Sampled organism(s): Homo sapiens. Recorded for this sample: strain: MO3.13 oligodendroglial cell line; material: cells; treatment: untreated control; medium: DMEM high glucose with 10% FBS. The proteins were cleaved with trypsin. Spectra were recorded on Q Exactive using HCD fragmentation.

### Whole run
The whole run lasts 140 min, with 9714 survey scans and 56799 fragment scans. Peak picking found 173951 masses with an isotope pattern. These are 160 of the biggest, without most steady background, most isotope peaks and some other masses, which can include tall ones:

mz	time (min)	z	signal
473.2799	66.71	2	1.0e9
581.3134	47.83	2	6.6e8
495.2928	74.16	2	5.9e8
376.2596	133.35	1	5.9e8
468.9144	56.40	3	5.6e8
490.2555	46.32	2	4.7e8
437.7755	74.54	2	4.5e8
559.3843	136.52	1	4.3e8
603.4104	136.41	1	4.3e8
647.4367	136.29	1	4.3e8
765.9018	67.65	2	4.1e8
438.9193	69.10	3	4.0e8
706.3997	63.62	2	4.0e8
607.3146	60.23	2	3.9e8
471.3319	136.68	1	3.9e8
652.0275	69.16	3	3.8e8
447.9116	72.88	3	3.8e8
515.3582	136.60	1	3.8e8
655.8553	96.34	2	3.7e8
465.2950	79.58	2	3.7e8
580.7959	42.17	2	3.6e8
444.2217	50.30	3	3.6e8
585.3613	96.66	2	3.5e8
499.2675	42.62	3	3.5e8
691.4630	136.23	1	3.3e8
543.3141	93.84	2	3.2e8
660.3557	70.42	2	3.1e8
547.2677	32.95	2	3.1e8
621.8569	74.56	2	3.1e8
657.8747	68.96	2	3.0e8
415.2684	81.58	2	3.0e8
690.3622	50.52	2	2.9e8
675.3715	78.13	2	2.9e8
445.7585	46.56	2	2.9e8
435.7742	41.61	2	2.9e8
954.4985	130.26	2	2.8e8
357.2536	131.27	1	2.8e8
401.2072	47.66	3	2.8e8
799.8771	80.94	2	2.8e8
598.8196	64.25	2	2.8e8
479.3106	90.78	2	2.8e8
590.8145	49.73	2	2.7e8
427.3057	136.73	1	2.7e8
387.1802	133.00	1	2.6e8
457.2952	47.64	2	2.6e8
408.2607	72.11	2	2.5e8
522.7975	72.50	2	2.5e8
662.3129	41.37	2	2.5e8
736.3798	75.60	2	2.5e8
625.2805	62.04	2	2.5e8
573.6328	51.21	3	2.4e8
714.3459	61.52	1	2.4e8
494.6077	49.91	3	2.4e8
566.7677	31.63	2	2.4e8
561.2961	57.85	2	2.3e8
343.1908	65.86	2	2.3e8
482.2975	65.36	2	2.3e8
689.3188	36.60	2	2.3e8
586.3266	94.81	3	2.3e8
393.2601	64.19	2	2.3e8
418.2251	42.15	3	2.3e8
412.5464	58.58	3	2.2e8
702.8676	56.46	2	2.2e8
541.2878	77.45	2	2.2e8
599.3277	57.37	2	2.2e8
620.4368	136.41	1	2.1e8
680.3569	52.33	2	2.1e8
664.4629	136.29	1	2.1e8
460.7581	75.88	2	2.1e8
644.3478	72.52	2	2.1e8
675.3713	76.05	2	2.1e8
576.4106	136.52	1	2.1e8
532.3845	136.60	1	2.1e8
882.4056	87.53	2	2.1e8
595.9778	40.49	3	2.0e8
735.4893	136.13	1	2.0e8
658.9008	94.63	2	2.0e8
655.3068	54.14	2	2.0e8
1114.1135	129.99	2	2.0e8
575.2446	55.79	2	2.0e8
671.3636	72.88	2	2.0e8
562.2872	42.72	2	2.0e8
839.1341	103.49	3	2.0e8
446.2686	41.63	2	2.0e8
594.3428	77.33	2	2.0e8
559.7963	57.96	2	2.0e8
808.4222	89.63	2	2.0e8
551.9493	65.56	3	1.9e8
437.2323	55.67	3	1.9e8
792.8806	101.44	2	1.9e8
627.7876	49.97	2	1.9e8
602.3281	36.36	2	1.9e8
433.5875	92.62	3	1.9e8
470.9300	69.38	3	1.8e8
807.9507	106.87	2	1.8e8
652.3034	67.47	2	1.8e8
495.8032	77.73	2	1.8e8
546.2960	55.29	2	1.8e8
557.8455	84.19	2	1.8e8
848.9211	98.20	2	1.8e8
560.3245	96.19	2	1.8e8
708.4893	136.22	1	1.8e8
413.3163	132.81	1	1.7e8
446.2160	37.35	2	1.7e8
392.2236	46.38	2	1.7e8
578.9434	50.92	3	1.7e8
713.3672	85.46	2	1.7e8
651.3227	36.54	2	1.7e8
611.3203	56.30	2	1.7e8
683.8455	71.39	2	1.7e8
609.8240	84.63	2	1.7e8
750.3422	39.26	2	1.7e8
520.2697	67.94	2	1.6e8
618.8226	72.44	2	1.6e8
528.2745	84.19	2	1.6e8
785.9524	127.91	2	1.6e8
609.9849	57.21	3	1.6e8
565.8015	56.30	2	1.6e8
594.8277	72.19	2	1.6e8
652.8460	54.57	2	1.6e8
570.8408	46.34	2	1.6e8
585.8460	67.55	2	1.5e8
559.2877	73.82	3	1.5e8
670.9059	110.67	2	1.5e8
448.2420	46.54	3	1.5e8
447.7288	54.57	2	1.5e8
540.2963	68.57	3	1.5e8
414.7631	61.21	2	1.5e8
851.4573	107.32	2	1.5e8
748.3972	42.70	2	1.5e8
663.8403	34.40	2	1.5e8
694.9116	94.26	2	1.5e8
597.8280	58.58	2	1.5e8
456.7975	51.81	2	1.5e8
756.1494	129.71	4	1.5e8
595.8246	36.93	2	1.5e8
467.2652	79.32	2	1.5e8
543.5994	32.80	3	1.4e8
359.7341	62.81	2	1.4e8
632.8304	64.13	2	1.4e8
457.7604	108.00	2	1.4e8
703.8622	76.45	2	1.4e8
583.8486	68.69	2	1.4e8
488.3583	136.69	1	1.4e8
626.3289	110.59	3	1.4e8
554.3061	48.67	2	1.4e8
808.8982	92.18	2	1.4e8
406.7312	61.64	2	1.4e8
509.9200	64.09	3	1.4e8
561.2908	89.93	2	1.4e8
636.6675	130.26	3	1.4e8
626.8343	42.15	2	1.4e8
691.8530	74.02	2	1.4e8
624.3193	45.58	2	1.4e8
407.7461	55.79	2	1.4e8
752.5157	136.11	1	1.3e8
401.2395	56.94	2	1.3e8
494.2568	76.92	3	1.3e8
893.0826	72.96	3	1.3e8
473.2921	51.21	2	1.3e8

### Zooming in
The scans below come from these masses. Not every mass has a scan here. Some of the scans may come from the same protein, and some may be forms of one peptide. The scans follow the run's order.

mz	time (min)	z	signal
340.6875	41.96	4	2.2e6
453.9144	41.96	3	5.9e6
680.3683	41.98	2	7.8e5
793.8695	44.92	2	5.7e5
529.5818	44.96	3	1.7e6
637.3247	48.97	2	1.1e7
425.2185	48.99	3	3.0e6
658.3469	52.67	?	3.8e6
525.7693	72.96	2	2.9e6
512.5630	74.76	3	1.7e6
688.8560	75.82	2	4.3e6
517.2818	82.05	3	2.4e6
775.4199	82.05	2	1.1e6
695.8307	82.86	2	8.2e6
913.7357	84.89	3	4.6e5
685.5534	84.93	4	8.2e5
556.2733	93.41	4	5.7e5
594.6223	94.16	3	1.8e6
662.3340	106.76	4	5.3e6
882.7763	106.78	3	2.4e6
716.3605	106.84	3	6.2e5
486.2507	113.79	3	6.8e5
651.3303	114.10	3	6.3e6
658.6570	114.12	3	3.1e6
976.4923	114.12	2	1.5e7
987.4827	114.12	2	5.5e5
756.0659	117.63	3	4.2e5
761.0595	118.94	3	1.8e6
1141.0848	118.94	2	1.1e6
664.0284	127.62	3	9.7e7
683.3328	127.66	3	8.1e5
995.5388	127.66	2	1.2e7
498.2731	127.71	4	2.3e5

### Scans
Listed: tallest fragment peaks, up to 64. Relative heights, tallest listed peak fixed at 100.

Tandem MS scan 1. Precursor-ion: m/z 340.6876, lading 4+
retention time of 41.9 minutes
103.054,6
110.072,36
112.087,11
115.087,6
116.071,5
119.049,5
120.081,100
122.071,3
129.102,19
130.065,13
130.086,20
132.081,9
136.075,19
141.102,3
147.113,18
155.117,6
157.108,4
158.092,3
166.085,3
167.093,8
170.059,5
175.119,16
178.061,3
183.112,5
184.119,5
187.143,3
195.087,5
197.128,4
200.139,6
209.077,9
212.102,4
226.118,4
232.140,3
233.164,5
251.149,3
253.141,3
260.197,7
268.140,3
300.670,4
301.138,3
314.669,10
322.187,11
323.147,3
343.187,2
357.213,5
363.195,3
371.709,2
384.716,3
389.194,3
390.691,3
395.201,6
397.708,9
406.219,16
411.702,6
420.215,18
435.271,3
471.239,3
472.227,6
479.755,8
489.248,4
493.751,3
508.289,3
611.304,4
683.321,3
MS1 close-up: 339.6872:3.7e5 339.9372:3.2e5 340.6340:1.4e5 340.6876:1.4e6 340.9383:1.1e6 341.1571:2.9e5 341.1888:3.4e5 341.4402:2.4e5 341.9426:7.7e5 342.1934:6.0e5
Potential peptides:
1) RWERPNFNIK 0.99
From: Large ribosomal subunit protein bL19m (MRPL19, P49406)
Fragment assignments:
* 112.087 = imm. R-NH3
* 120.081 = imm. F
* 129.102 = y1-H2O
* 130.086 = y1-NH3
* 147.113 = y1
* 260.197 = y2
* 314.669 = b4 2+
* 343.187 = b2
* 357.213 = y3-NH3
* 363.195 = b5 2+
* 411.702 = b6-NH3 2+
* 420.215 = b6 2+
* 472.227 = b3
* 489.248 = internal NFNI
* 493.751 = b7 2+
* 611.304 = b4-NH3

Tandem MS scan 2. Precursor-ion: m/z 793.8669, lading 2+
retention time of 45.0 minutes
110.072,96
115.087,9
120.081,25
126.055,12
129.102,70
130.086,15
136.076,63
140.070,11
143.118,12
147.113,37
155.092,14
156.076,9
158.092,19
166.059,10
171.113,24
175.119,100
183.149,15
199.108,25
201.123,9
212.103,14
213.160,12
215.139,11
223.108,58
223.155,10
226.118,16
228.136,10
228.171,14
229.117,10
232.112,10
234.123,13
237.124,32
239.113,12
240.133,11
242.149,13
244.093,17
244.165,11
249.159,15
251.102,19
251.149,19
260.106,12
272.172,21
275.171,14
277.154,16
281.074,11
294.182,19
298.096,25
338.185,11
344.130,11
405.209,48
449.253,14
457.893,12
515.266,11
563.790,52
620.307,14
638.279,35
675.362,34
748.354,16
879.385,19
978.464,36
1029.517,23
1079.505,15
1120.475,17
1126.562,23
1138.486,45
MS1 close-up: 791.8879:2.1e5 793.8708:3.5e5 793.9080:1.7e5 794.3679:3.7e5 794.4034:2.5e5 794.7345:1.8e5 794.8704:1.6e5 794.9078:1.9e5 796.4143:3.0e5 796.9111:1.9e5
Potential peptides:
1) TPLHC(cam)VMEVDTER 0.99
From: ATP-binding cassette sub-family F member 2 (ABCF2, Q9UG63)
Fragment assignments:
* 110.072 = imm. H
* 158.092 = y1-NH3
* 171.113 = a2
* 175.119 = y1
* 199.108 = b2
* 294.182 = b3-H2O
* 405.209 = y3
* 449.253 = b4
* 638.279 = y10 2+
* 748.354 = y6
* 879.385 = y7
* 978.464 = y8
* 1120.475 = y9-H2O
* 1138.486 = y9

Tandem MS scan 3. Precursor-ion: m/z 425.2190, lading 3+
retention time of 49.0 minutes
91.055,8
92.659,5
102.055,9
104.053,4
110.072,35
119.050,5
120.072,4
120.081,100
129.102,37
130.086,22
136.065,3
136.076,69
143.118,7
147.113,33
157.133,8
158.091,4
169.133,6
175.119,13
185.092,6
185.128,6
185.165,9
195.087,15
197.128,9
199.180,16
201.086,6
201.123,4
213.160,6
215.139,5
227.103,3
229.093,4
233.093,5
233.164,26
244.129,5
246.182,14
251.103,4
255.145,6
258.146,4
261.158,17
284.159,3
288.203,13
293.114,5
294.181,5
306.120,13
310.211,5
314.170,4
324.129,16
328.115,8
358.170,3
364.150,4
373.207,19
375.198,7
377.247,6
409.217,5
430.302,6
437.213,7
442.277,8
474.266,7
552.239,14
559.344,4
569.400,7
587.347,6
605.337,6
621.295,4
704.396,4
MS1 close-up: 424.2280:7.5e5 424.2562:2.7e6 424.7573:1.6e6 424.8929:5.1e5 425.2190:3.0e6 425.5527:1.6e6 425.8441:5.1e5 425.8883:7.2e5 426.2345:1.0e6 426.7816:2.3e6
Potential peptides:
1) HGEIDYEAIVK 0.99
From: 26S proteasome regulatory subunit 10B (PSMC6, P62333)
Fragment assignments:
* 102.055 = imm. E
* 110.072 = imm. H
* 129.102 = y1-H2O
* 130.086 = y1-NH3
* 136.076 = imm. Y
* 147.113 = y1
* 195.087 = b2
* 246.182 = y2
* 306.120 = b3-H2O
* 314.170 = internal EAI
* 324.129 = b3
* 364.150 = internal YEA
* 409.217 = a4
* 430.302 = y4
* 437.213 = b4
* 552.239 = b5
* 559.344 = y5
* 704.396 = y6-H2O

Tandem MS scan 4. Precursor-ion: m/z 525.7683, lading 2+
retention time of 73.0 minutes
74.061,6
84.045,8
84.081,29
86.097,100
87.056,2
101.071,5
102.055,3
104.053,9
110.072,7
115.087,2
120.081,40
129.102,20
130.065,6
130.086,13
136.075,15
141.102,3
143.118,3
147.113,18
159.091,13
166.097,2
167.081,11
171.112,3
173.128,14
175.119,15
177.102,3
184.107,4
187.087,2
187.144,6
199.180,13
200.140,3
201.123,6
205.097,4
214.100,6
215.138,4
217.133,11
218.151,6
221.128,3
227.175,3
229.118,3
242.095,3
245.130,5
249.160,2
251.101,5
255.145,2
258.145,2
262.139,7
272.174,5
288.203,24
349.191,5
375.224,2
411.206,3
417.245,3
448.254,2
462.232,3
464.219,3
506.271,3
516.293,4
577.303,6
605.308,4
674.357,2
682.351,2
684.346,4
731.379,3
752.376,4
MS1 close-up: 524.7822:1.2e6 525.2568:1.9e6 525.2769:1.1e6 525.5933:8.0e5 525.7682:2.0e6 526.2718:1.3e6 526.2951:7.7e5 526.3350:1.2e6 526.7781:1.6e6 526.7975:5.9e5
Potential peptides:
1) QMTLLDMAK 0.99
From: Tyrosine-protein kinase BAZ1B (BAZ1B, Q9UIG0)
Fragment assignments:
* 74.061 = imm. T
* 84.045 = imm. Q-NH3
* 84.081 = imm. K-NH3
* 86.097 = imm. L/I
* 101.071 = a1
* 104.053 = imm. M
* 129.102 = y1-H2O
* 130.086 = y1-NH3
* 147.113 = y1
* 200.140 = y2-H2O
* 201.123 = y2-NH3
* 218.151 = y2
* 242.095 = b2-H2O
* 349.191 = y3
* 464.219 = y4
* 577.303 = y5
* 684.346 = b6-H2O

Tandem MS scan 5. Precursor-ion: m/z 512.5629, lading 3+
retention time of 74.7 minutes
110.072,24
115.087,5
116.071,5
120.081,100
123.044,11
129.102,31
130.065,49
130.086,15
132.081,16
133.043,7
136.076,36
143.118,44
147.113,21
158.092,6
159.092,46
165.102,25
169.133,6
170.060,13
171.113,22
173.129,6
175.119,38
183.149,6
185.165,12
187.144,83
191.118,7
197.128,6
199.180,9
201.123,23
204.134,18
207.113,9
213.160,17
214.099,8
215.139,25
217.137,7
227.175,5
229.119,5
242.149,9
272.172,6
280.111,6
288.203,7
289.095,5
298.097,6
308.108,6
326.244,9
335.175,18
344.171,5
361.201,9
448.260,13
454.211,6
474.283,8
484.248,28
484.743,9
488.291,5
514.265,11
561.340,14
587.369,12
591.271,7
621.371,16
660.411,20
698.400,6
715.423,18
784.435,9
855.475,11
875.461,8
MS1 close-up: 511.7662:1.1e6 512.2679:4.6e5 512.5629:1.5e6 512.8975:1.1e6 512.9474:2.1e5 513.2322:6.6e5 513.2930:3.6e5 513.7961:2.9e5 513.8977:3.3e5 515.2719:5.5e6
Potential peptides:
1) WWDLDTQHC(cam)FK 0.90
From: WD repeat-containing protein 3 (WDR3, Q9UNX4)
Fragment assignments:
* 110.072 = imm. H
* 120.081 = imm. F
* 129.102 = y1-H2O
* 130.086 = y1-NH3
* 133.043 = imm. C(cam)
* 147.113 = y1
* 159.092 = imm. W
* 454.211 = y3
* 591.271 = y4

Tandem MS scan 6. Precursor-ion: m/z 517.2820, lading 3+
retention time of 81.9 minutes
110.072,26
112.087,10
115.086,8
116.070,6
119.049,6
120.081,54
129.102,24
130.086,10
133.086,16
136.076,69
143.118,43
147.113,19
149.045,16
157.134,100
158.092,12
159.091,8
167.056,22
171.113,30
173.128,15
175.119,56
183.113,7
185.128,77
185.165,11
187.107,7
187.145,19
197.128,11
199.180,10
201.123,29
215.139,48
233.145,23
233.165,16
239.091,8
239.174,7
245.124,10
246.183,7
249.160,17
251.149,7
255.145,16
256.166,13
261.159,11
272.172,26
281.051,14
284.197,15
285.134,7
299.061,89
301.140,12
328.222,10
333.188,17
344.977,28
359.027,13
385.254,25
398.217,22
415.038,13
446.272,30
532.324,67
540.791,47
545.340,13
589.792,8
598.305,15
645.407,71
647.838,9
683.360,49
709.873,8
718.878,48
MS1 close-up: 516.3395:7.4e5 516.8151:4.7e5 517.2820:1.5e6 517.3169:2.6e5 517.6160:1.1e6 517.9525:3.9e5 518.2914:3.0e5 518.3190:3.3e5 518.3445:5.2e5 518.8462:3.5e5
Potential peptides:
1) LAAVDATVNQVLASR plus a sodium ion in place of a proton (+21.982 Da), site not determined 0.90
From: Protein disulfide-isomerase A6 (PDIA6, Q15084)
Fragment assignments:
* 112.087 = imm. R-NH3
* 157.134 = a2
* 158.092 = y1-NH3
* 175.119 = y1
* 185.128 = b2
* 245.124 = y2-NH3
* 256.166 = b3
* 284.197 = internal VLA
* 333.188 = y3
* 446.272 = y4
* 545.340 = y5
* 589.792 = y11-NH3 2+
* 598.305 = y11 2+
* 647.838 = y12 2+
* 683.360 = y13 2+
* 709.873 = y14-H2O 2+
* 718.878 = y14 2+

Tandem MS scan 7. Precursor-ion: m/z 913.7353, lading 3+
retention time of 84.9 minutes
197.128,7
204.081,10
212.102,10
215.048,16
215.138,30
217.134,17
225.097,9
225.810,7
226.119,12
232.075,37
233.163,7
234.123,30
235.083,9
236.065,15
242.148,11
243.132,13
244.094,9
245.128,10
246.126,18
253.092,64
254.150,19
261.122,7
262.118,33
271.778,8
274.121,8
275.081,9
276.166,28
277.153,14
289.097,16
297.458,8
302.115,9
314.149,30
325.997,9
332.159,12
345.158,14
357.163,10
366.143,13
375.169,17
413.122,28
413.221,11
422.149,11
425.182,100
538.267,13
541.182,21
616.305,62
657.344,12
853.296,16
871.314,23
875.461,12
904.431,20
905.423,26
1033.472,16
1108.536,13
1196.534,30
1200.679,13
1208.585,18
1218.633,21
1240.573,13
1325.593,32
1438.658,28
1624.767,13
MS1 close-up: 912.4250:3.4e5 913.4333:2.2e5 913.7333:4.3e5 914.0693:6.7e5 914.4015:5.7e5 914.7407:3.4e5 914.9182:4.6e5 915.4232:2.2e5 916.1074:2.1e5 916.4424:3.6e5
Potential peptides:
1) DHC(cam)QWGSPFSVIEYEC(cam)KPNETR 0.99
From: CB1 cannabinoid receptor-interacting protein 1 (CNRIP1, Q96F85)
Fragment assignments:
* 225.097 = a2
* 235.083 = b2-H2O
* 253.092 = b2
* 276.166 = y2
* 314.149 = internal SPF-H2O
* 332.159 = internal SPF
* 413.122 = b3
* 541.182 = b4
* 616.305 = y5
* 853.296 = b7-H2O
* 871.314 = b7
* 904.431 = y7
* 1033.472 = y8
* 1196.534 = y9
* 1438.658 = y11
* 1624.767 = y13

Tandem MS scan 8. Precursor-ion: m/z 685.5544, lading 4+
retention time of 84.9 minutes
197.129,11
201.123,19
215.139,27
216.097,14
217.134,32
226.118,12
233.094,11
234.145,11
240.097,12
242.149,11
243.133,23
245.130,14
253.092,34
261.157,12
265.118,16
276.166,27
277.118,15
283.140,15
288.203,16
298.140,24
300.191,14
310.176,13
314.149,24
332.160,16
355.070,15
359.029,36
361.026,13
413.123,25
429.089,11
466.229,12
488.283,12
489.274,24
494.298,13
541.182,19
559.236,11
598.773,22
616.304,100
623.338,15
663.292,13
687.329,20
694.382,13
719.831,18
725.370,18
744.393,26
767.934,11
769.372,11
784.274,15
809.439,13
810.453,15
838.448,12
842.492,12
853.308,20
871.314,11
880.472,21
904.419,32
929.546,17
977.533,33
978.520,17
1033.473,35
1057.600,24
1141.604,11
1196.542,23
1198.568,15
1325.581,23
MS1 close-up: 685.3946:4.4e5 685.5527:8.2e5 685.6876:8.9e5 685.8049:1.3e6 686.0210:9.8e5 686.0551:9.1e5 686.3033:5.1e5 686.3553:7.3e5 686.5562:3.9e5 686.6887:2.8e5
Same neutral mass as scan 7, at another charge and at about the same time. Shared peaks include that scan's b3, b4, b7, y2, y5, y7, y8 and y9.
Potential peptides:
1) DHC(cam)QWGSPFSVIEYEC(cam)KPNETR 0.99
From: CB1 cannabinoid receptor-interacting protein 1 (CNRIP1, Q96F85)
Fragment assignments:
* 253.092 = b2
* 276.166 = y2
* 300.191 = internal SVI
* 314.149 = internal SPF-H2O
* 332.160 = internal SPF
* 413.123 = b3
* 541.182 = b4
* 598.773 = y9 2+
* 616.304 = y5
* 663.292 = y10 2+
* 719.831 = y11 2+
* 744.393 = y6
* 769.372 = y12 2+
* 784.274 = b6
* 853.308 = b7-H2O
* 871.314 = b7
* 904.419 = y7
* 1033.473 = y8
* 1196.542 = y9
* 1325.581 = y10

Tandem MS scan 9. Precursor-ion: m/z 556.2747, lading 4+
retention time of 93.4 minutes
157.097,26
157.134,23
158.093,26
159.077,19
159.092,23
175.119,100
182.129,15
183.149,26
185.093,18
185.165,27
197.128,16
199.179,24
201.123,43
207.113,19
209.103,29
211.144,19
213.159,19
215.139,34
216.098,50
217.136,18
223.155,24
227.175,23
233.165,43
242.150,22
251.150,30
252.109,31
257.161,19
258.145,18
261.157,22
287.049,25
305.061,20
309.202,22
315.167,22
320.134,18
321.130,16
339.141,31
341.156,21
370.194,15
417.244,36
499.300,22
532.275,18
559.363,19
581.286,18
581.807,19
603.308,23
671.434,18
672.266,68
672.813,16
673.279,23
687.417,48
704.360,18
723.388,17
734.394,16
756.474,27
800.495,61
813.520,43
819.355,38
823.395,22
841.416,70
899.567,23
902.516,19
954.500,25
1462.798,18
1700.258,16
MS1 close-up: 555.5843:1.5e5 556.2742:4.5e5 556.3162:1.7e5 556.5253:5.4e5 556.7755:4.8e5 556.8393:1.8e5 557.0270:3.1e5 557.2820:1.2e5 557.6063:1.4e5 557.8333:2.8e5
Potential peptides:
1) HNSFADFLQAHLHTADLER 0.99
From: E3 ubiquitin-protein ligase RNF213 (RNF213, Q63HN8)
Fragment assignments:
* 158.093 = y1-NH3
* 175.119 = y1
* 252.109 = b2
* 321.130 = b3-H2O
* 339.141 = b3
* 417.244 = y3
* 532.275 = y4
* 581.807 = y10 2+
* 603.308 = y5
* 672.266 = b6
* 704.360 = y6
* 819.355 = b7
* 823.395 = y7-H2O
* 841.416 = y7
* 954.500 = y8

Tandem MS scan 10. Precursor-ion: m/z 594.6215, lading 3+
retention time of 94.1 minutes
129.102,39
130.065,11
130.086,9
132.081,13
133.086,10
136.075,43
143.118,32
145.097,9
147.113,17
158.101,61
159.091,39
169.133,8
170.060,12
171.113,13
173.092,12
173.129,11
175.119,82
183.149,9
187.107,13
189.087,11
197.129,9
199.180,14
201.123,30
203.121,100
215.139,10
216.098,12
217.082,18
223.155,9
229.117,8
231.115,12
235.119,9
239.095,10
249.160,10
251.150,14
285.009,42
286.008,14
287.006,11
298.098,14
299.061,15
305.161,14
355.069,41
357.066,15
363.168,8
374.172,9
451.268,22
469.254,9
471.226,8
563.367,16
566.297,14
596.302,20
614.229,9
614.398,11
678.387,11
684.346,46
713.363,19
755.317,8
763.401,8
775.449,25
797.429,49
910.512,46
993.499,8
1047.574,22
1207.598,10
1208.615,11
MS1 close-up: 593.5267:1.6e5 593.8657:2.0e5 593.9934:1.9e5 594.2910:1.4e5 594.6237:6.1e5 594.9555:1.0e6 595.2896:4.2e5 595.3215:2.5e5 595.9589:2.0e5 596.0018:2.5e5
Potential peptides:
1) MVSEQC(cam)HLLSQFFR 0.99
From: tRNA (32-2'-O)-methyltransferase regulator THADA (THADA, Q6YHU6)
Fragment assignments:
* 175.119 = y1
* 203.121 = a2
* 231.115 = b2
* 305.161 = y2-NH3
* 363.168 = internal SQF
* 451.268 = internal HLLS
* 469.254 = y3
* 684.346 = y5
* 797.429 = y6
* 910.512 = y7
* 1047.574 = y8
* 1207.598 = y9

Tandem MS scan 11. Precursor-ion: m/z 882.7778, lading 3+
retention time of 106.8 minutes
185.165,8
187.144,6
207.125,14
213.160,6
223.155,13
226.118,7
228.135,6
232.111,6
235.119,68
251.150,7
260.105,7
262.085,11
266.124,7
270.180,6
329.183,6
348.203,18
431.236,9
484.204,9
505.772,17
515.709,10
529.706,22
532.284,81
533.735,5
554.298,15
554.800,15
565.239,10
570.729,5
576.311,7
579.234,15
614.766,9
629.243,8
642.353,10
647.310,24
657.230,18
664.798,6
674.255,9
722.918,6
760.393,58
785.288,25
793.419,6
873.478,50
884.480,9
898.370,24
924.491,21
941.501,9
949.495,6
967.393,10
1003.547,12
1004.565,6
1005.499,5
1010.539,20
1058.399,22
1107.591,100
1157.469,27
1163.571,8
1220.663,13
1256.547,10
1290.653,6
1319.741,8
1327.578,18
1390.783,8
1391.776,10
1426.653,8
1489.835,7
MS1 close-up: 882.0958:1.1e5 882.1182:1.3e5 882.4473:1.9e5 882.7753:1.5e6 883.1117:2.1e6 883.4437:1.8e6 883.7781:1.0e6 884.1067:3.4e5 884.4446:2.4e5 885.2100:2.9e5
Potential peptides:
1) TC(cam)EEHQLC(cam)VVAVLPHILDTGAAGR 0.99
From: Protein disulfide-isomerase A6 (PDIA6, Q15084)
Fragment assignments:
* 185.165 = internal VL-CO
* 207.125 = internal PH-CO
* 213.160 = internal VL
* 223.155 = internal HI-CO
* 232.111 = internal C(cam)V-CO
* 235.119 = internal PH
* 251.150 = internal HI
* 260.105 = internal C(cam)V
* 262.085 = b2
* 266.124 = internal HQ
* 270.180 = internal VVA
* 348.203 = internal LPH
* 431.236 = y5
* 505.772 = y10 2+
* 529.706 = b8 2+
* 532.284 = y6
* 554.298 = y11 2+
* 554.800 = y11 2+ iso1
* 570.729 = b9-NH3 2+
* 576.311 = internal PHILD
* 579.234 = b9 2+
* 647.310 = y7
* 657.230 = b5
* 760.393 = y8
* 785.288 = b6
* 873.478 = y9
* 898.370 = b7
* 1010.539 = y10
* 1058.399 = b8
* 1107.591 = y11
* 1157.469 = b9
* 1163.571 = b21-H2O 2+
* 1220.663 = y12
* 1256.547 = b10
* 1319.741 = y13
* 1327.578 = b11
* 1390.783 = y14
* 1391.776 = y14 iso1
* 1426.653 = b12
* 1489.835 = y15

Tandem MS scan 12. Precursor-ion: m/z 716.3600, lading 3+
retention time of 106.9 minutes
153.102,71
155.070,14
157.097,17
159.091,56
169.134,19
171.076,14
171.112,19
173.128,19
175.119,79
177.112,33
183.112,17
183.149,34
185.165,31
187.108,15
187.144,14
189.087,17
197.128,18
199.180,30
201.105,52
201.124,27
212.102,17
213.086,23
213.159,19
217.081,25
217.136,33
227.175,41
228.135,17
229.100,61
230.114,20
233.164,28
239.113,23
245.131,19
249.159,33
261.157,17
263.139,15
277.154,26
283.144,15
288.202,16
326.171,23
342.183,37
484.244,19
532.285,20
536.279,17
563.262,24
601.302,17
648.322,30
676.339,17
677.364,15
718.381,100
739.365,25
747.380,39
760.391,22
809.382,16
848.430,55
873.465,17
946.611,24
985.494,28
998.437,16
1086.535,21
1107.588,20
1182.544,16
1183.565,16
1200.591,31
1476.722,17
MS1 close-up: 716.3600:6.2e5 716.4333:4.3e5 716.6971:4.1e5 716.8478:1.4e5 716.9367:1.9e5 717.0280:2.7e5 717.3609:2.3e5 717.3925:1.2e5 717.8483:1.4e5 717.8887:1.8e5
Potential peptides:
1) DTPMLLYLNTHTALEQMR 0.99
From: Polyribonucleotide 5'-hydroxyl-kinase Clp1 (CLP1, Q92989)
Fragment assignments:
* 175.119 = y1
* 189.087 = a2
* 217.081 = b2
* 342.183 = internal PML
* 484.244 = y8-H2O 2+
* 563.262 = y4
* 648.322 = y11-H2O 2+
* 676.339 = y5
* 747.380 = y6
* 848.430 = y7
* 985.494 = y8
* 1086.535 = y9
* 1183.565 = y10-NH3
* 1200.591 = y10
* 1476.722 = y12

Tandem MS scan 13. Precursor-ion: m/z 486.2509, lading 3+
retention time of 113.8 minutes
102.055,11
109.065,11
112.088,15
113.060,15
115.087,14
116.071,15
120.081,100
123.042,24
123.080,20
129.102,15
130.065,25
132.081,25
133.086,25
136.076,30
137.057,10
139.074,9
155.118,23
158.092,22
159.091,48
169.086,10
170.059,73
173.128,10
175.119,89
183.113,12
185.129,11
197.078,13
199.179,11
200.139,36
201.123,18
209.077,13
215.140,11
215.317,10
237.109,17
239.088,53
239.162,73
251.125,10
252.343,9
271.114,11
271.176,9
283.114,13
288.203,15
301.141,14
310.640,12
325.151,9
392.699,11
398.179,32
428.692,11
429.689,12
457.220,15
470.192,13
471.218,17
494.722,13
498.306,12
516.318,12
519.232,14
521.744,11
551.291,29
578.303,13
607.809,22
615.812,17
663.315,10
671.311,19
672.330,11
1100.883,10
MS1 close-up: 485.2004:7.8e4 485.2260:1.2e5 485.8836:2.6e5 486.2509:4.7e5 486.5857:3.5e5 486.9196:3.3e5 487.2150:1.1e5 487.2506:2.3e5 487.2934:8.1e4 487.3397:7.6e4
Potential peptides:
1) LELLAAYEEVIR plus a calcium ion in place of two protons (+37.947 Da), site not determined 0.85
2) something else 0.15
From: Drebrin (DBN1, Q16643)
Fragment assignments:
* 102.055 = imm. E
* 112.088 = imm. R-NH3
* 136.076 = imm. Y
* 158.092 = y1-NH3
* 175.119 = y1
* 215.140 = a2
* 271.176 = y2-NH3
* 288.203 = y2
* 494.722 = y8 2+
* 498.306 = y4-H2O
* 516.318 = y4
* 607.809 = y10 2+
* 672.330 = y11 2+

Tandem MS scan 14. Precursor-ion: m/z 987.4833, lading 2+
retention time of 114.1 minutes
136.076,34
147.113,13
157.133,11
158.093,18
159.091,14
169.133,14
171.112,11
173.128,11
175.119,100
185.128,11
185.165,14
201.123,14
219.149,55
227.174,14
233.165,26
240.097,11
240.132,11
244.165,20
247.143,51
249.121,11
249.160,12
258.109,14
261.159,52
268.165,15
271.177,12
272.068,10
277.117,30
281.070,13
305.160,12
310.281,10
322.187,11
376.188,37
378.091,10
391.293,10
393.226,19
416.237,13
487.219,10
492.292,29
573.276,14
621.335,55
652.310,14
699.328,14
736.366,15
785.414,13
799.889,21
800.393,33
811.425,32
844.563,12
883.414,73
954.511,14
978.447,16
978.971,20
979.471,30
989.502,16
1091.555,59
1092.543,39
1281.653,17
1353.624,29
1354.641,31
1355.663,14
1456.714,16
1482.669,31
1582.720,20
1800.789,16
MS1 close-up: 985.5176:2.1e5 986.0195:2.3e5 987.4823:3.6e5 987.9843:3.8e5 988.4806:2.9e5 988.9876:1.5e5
Potential peptides:
1) VFEVSLADLQNDEVAFR with a sodium ion in place of a proton (+21.982 Da) (unlocalised) 0.90
From: Small ribosomal subunit protein eS1 (RPS3A, P61247)
Fragment assignments:
* 157.133 = internal LA-CO
* 158.093 = y1-NH3
* 171.112 = internal VA
* 173.128 = internal SL-CO
* 175.119 = y1
* 185.128 = internal LA
* 201.123 = internal SL
* 219.149 = a2
* 247.143 = b2
* 249.121 = internal FE-CO
* 277.117 = internal FE
* 305.160 = y2-NH3
* 322.187 = y2
* 376.188 = b3
* 393.226 = y3
* 492.292 = y4
* 621.335 = y5
* 736.366 = y6
* 799.889 = y14 2+
* 800.393 = y14 2+ iso1
* 883.414 = b8
* 978.971 = p-NH3 2+
* 979.471 = p-NH3 2+ iso1
* 1091.555 = y9
* 1353.624 = b12
* 1482.669 = b13

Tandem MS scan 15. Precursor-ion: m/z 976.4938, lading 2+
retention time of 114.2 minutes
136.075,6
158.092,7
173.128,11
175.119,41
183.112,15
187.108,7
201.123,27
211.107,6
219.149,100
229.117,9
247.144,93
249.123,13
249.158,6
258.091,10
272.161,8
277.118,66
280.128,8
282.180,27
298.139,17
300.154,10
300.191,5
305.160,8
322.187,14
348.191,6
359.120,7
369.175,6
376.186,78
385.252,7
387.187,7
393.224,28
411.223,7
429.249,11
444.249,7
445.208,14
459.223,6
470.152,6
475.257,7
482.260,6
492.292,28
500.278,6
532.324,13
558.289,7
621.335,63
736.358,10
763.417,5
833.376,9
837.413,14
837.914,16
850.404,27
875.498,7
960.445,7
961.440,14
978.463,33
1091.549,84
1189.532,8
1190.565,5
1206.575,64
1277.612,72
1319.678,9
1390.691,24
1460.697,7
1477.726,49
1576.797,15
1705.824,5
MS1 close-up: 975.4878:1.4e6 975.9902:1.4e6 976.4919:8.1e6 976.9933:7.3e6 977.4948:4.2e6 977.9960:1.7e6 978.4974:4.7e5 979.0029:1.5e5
Compared with scan 14, the neutral mass is about 21.98 Da lighter. Shared peaks include scan 14's b3, y1, y2, y3, y4, y5, y6 and y9. Shifted by that mass: that scan's b13 to 1460.697.
Potential peptides:
1) VFEVSLADLQNDEVAFR 0.99
From: Small ribosomal subunit protein eS1 (RPS3A, P61247)
Fragment assignments:
* 158.092 = y1-NH3
* 173.128 = internal SL-CO
* 175.119 = y1
* 183.112 = internal SL-H2O
* 187.108 = internal VS
* 201.123 = internal SL
* 211.107 = internal EV-H2O
* 219.149 = a2
* 229.117 = internal EV
* 247.144 = b2
* 249.123 = internal FE-CO
* 272.161 = internal SLA
* 277.118 = internal FE
* 282.180 = internal VSL-H2O
* 300.154 = internal LAD
* 300.191 = internal VSL
* 305.160 = y2-NH3
* 322.187 = y2
* 348.191 = a3
* 359.120 = internal NDE
* 376.186 = b3
* 387.187 = internal SLAD
* 393.224 = y3
* 475.257 = b4
* 492.292 = y4
* 621.335 = y5
* 736.358 = y6
* 833.376 = y7-NH3
* 850.404 = y7
* 960.445 = y8-H2O
* 961.440 = y8-NH3
* 978.463 = y8
* 1091.549 = y9
* 1206.575 = y10
* 1277.612 = y11
* 1390.691 = y12
* 1460.697 = b13
* 1477.726 = y13
* 1576.797 = y14
* 1705.824 = y15

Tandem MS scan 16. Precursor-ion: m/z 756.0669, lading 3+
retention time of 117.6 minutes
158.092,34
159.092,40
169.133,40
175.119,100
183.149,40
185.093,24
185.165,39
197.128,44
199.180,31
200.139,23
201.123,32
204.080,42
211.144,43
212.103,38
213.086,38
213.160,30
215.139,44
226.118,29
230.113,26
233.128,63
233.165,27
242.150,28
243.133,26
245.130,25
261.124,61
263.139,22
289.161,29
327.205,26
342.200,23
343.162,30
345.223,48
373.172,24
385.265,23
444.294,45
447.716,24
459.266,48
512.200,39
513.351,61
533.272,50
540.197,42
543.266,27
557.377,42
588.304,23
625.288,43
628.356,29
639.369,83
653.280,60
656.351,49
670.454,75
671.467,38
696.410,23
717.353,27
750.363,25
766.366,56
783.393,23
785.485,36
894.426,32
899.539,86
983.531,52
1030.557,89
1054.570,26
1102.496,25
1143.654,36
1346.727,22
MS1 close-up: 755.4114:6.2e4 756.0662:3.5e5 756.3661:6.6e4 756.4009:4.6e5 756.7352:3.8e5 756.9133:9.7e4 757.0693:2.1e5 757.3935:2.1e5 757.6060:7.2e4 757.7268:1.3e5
Potential peptides:
1) C(cam)AGNHIIQTQLMNDLLVGIR 0.99
From: tRNA (32-2'-O)-methyltransferase regulator THADA (THADA, Q6YHU6)
Fragment assignments:
* 158.092 = y1-NH3
* 175.119 = y1
* 204.080 = a2
* 342.200 = internal DLL
* 343.162 = internal NDL
* 345.223 = y3
* 444.294 = y4
* 447.716 = b8 2+
* 512.200 = a5
* 540.197 = b5
* 557.377 = y5
* 625.288 = a6
* 653.280 = b6
* 670.454 = y6
* 766.366 = b7
* 785.485 = y7
* 894.426 = b8
* 899.539 = y8
* 1030.557 = y9
* 1143.654 = y10

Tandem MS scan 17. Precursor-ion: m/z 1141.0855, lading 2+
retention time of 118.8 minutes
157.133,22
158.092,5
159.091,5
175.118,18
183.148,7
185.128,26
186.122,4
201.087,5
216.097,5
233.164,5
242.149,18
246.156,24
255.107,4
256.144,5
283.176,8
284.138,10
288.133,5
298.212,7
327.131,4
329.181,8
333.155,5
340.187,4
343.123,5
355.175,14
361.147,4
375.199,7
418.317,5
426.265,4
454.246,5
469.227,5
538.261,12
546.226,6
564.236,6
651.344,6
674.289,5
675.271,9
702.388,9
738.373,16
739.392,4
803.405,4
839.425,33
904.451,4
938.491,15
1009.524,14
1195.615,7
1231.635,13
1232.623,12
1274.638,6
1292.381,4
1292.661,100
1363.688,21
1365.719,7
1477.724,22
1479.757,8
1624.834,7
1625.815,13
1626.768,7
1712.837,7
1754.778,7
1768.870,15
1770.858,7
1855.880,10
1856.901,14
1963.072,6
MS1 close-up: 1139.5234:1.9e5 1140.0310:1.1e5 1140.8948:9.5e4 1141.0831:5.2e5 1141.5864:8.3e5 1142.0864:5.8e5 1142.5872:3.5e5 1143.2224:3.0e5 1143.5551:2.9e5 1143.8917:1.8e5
Potential peptides:
1) AILQSGSFNAPWAVTSLYEAR 0.99
From: Cholinesterase (BCHE, P06276)
Fragment assignments:
* 157.133 = a2
* 158.092 = y1-NH3
* 159.091 = imm. W
* 175.118 = y1
* 185.128 = b2
* 201.087 = internal EA
* 216.097 = internal QS
* 242.149 = internal LQ
* 246.156 = y2
* 256.144 = internal PW-CO
* 284.138 = internal PW
* 298.212 = b3
* 329.181 = internal LQS
* 333.155 = internal FNA
* 355.175 = internal APW
* 375.199 = y3
* 426.265 = b4
* 454.246 = internal PWAV
* 538.261 = y4
* 651.344 = y5
* 738.373 = y6
* 839.425 = y7
* 938.491 = y8
* 1009.524 = y9
* 1195.615 = y10
* 1274.638 = y11-H2O
* 1292.661 = y11
* 1363.688 = y12
* 1477.724 = y13
* 1624.834 = y14
* 1768.870 = y16
* 1855.880 = y17

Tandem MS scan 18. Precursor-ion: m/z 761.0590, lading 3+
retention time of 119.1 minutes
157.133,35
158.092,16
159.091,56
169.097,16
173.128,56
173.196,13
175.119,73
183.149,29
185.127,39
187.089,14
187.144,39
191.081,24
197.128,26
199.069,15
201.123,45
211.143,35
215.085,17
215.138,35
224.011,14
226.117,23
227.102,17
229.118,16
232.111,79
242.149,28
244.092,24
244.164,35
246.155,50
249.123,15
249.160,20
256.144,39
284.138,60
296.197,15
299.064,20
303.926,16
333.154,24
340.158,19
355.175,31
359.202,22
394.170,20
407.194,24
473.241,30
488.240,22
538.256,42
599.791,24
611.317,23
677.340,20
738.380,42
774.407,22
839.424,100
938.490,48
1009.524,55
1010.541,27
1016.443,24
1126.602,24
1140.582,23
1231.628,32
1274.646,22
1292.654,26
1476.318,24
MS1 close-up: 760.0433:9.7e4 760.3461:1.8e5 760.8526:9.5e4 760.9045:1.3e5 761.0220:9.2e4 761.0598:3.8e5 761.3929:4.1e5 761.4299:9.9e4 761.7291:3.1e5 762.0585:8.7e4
The same neutral mass as scan 17, at another charge and at about the same time. Shared peaks include scan 17's y1, y2, y4, y6, y7, y8, y9 and y11.
Potential peptides:
1) AILQSGSFNAPWAVTSLYEAR 0.90
From: Cholinesterase (BCHE, P06276)
Fragment assignments:
* 157.133 = a2
* 158.092 = y1-NH3
* 159.091 = imm. W
* 175.119 = y1
* 185.127 = b2
* 246.155 = y2
* 333.154 = internal FNA
* 355.175 = internal APW
* 538.256 = y4
* 738.380 = y6
* 839.424 = y7
* 938.490 = y8
* 1009.524 = y9
* 1274.646 = y11-H2O
* 1292.654 = y11

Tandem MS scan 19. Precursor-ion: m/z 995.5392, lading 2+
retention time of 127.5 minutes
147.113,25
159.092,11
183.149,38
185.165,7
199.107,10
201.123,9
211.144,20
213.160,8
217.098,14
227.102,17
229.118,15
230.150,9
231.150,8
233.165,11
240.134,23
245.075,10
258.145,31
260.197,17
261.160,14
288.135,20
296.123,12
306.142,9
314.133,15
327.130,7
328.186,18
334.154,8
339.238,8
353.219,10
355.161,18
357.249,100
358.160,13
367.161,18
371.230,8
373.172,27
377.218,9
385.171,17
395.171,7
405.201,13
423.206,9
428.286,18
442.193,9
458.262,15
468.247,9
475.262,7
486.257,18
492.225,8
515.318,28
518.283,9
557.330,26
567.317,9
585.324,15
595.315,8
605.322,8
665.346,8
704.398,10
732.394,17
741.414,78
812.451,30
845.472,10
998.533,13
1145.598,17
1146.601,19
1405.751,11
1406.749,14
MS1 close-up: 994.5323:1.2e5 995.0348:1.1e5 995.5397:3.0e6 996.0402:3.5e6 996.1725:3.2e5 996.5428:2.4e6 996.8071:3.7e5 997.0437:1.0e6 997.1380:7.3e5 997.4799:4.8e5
Potential peptides:
1) KEDLVFIFWAPESAPLK 0.99
From: Cofilin-1 (CFL1, P23528) (or a close relative)
Fragment assignments:
* 147.113 = y1
* 159.092 = imm. W
* 183.149 = internal PL-CO
* 185.165 = internal LV-CO
* 199.107 = internal PE-CO
* 201.123 = internal DL-CO
* 211.144 = internal PL
* 213.160 = internal LV
* 227.102 = internal PE
* 229.118 = internal DL
* 230.150 = a2
* 233.165 = internal FI-CO
* 240.134 = b2-H2O
* 245.075 = internal ED
* 258.145 = b2
* 260.197 = y2
* 261.160 = internal FI
* 296.123 = internal PES-H2O
* 314.133 = internal PES
* 328.186 = internal DLV
* 334.154 = internal FW
* 339.238 = y3-H2O
* 355.161 = b3-H2O
* 357.249 = y3
* 358.160 = internal EDL
* 373.172 = b3
* 385.171 = internal APES
* 428.286 = y4
* 458.262 = a4
* 468.247 = b4-H2O
* 486.257 = b4
* 515.318 = y5
* 557.330 = a5
* 567.317 = b5-H2O
* 585.324 = b5
* 665.346 = b11-NH3 2+
* 704.398 = a6
* 732.394 = b6
* 741.414 = y7
* 812.451 = y8
* 845.472 = b7
* 998.533 = y9
* 1145.598 = y10
* 1146.601 = y10 iso1
* 1405.751 = y12
* 1406.749 = y12 iso1

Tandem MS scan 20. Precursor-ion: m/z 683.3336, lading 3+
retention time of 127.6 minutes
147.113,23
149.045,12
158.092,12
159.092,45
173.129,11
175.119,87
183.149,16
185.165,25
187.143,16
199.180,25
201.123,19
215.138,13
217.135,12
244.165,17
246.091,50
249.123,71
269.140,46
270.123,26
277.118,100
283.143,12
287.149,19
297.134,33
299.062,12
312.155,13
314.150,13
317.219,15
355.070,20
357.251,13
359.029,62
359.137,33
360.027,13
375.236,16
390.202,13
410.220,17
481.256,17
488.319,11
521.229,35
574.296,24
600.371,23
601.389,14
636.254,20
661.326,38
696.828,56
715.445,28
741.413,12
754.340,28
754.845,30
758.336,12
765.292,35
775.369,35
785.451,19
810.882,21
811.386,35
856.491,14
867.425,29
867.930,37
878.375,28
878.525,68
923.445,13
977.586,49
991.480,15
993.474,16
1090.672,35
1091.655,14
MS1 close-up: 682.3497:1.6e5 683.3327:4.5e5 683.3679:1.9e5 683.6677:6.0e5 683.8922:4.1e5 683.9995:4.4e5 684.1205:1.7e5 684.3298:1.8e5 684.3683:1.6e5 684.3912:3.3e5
Potential peptides:
1) QWLIDTLYAFNSGNVER and a sodium ion in place of a proton (+21.982 Da), position not fixed by the fragments 0.90
From: 26S proteasome non-ATPase regulatory subunit 13 (PSMD13, Q9UNM6)
Fragment assignments:
* 158.092 = y1-NH3
* 159.092 = imm. W
* 175.119 = y1
* 287.149 = a2
* 297.134 = b2-H2O
* 410.220 = b3-H2O
* 574.296 = y5
* 661.326 = y6
* 754.340 = y13 2+
* 754.845 = y13 2+ iso1
* 758.336 = y7-NH3
* 775.369 = y7
* 810.882 = y14 2+
* 811.386 = y14 2+ iso1
* 867.425 = y15 2+
* 867.930 = y15 2+ iso1
* 993.474 = y9

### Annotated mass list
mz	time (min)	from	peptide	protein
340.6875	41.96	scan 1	RWERPNFNIK	MRPL19
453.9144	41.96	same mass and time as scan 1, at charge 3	RWERPNFNIK	MRPL19
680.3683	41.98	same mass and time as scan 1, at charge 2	RWERPNFNIK	MRPL19
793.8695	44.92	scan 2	TPLHC(cam)VMEVDTER	ABCF2
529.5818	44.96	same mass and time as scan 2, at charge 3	TPLHC(cam)VMEVDTER	ABCF2
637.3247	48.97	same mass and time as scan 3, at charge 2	HGEIDYEAIVK	PSMC6
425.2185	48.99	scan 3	HGEIDYEAIVK	PSMC6
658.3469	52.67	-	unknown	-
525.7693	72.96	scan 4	QMTLLDMAK	BAZ1B
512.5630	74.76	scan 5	WWDLDTQHC(cam)FK	WDR3
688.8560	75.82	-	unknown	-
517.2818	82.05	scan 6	LAAVDATVNQVLASR and a sodium ion in place of a proton (+21.982 Da), position not fixed by the fragments	PDIA6
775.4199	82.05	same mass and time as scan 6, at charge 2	LAAVDATVNQVLASR + a sodium ion in place of a proton (+21.982 Da) (site open)	PDIA6
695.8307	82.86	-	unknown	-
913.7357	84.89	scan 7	DHC(cam)QWGSPFSVIEYEC(cam)KPNETR	CNRIP1
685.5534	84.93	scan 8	DHC(cam)QWGSPFSVIEYEC(cam)KPNETR	CNRIP1
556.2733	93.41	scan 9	HNSFADFLQAHLHTADLER	RNF213
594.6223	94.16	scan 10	MVSEQC(cam)HLLSQFFR	THADA
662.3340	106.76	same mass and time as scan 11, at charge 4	TC(cam)EEHQLC(cam)VVAVLPHILDTGAAGR	PDIA6
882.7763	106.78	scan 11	TC(cam)EEHQLC(cam)VVAVLPHILDTGAAGR	PDIA6
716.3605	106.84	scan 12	DTPMLLYLNTHTALEQMR	CLP1
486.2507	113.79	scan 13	LELLAAYEEVIR with a calcium ion in place of two protons (+37.947 Da) (unlocalised)	DBN1
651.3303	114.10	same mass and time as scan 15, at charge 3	VFEVSLADLQNDEVAFR	RPS3A
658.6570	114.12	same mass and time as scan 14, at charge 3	VFEVSLADLQNDEVAFR, carrying a sodium ion in place of a proton (+21.982 Da) at an undetermined site	RPS3A
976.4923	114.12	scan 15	VFEVSLADLQNDEVAFR	RPS3A
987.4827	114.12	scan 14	VFEVSLADLQNDEVAFR with a sodium ion in place of a proton (+21.982 Da); the site is not settled	RPS3A
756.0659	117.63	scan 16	C(cam)AGNHIIQTQLMNDLLVGIR	THADA
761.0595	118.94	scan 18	AILQSGSFNAPWAVTSLYEAR	BCHE
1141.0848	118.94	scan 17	AILQSGSFNAPWAVTSLYEAR	BCHE
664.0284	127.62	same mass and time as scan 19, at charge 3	KEDLVFIFWAPESAPLK	CFL1 (or a close relative)
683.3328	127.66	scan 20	QWLIDTLYAFNSGNVER with a sodium ion in place of a proton (+21.982 Da); the site is not settled	PSMD13
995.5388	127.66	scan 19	KEDLVFIFWAPESAPLK	CFL1 (or a close relative)
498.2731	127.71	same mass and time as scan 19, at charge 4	KEDLVFIFWAPESAPLK	CFL1 (or a close relative)

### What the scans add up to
- Scans 6 and 11: 2 peptides of Protein disulfide-isomerase A6 (PDIA6, Q15084). These scans cover residues 217-231 and 290-313 of its 440 residues.
- Scans 10 and 16: 2 peptides of tRNA (32-2'-O)-methyltransferase regulator THADA (THADA, Q6YHU6). These scans cover residues 180-199 and 1874-1887 of its 1953 residues.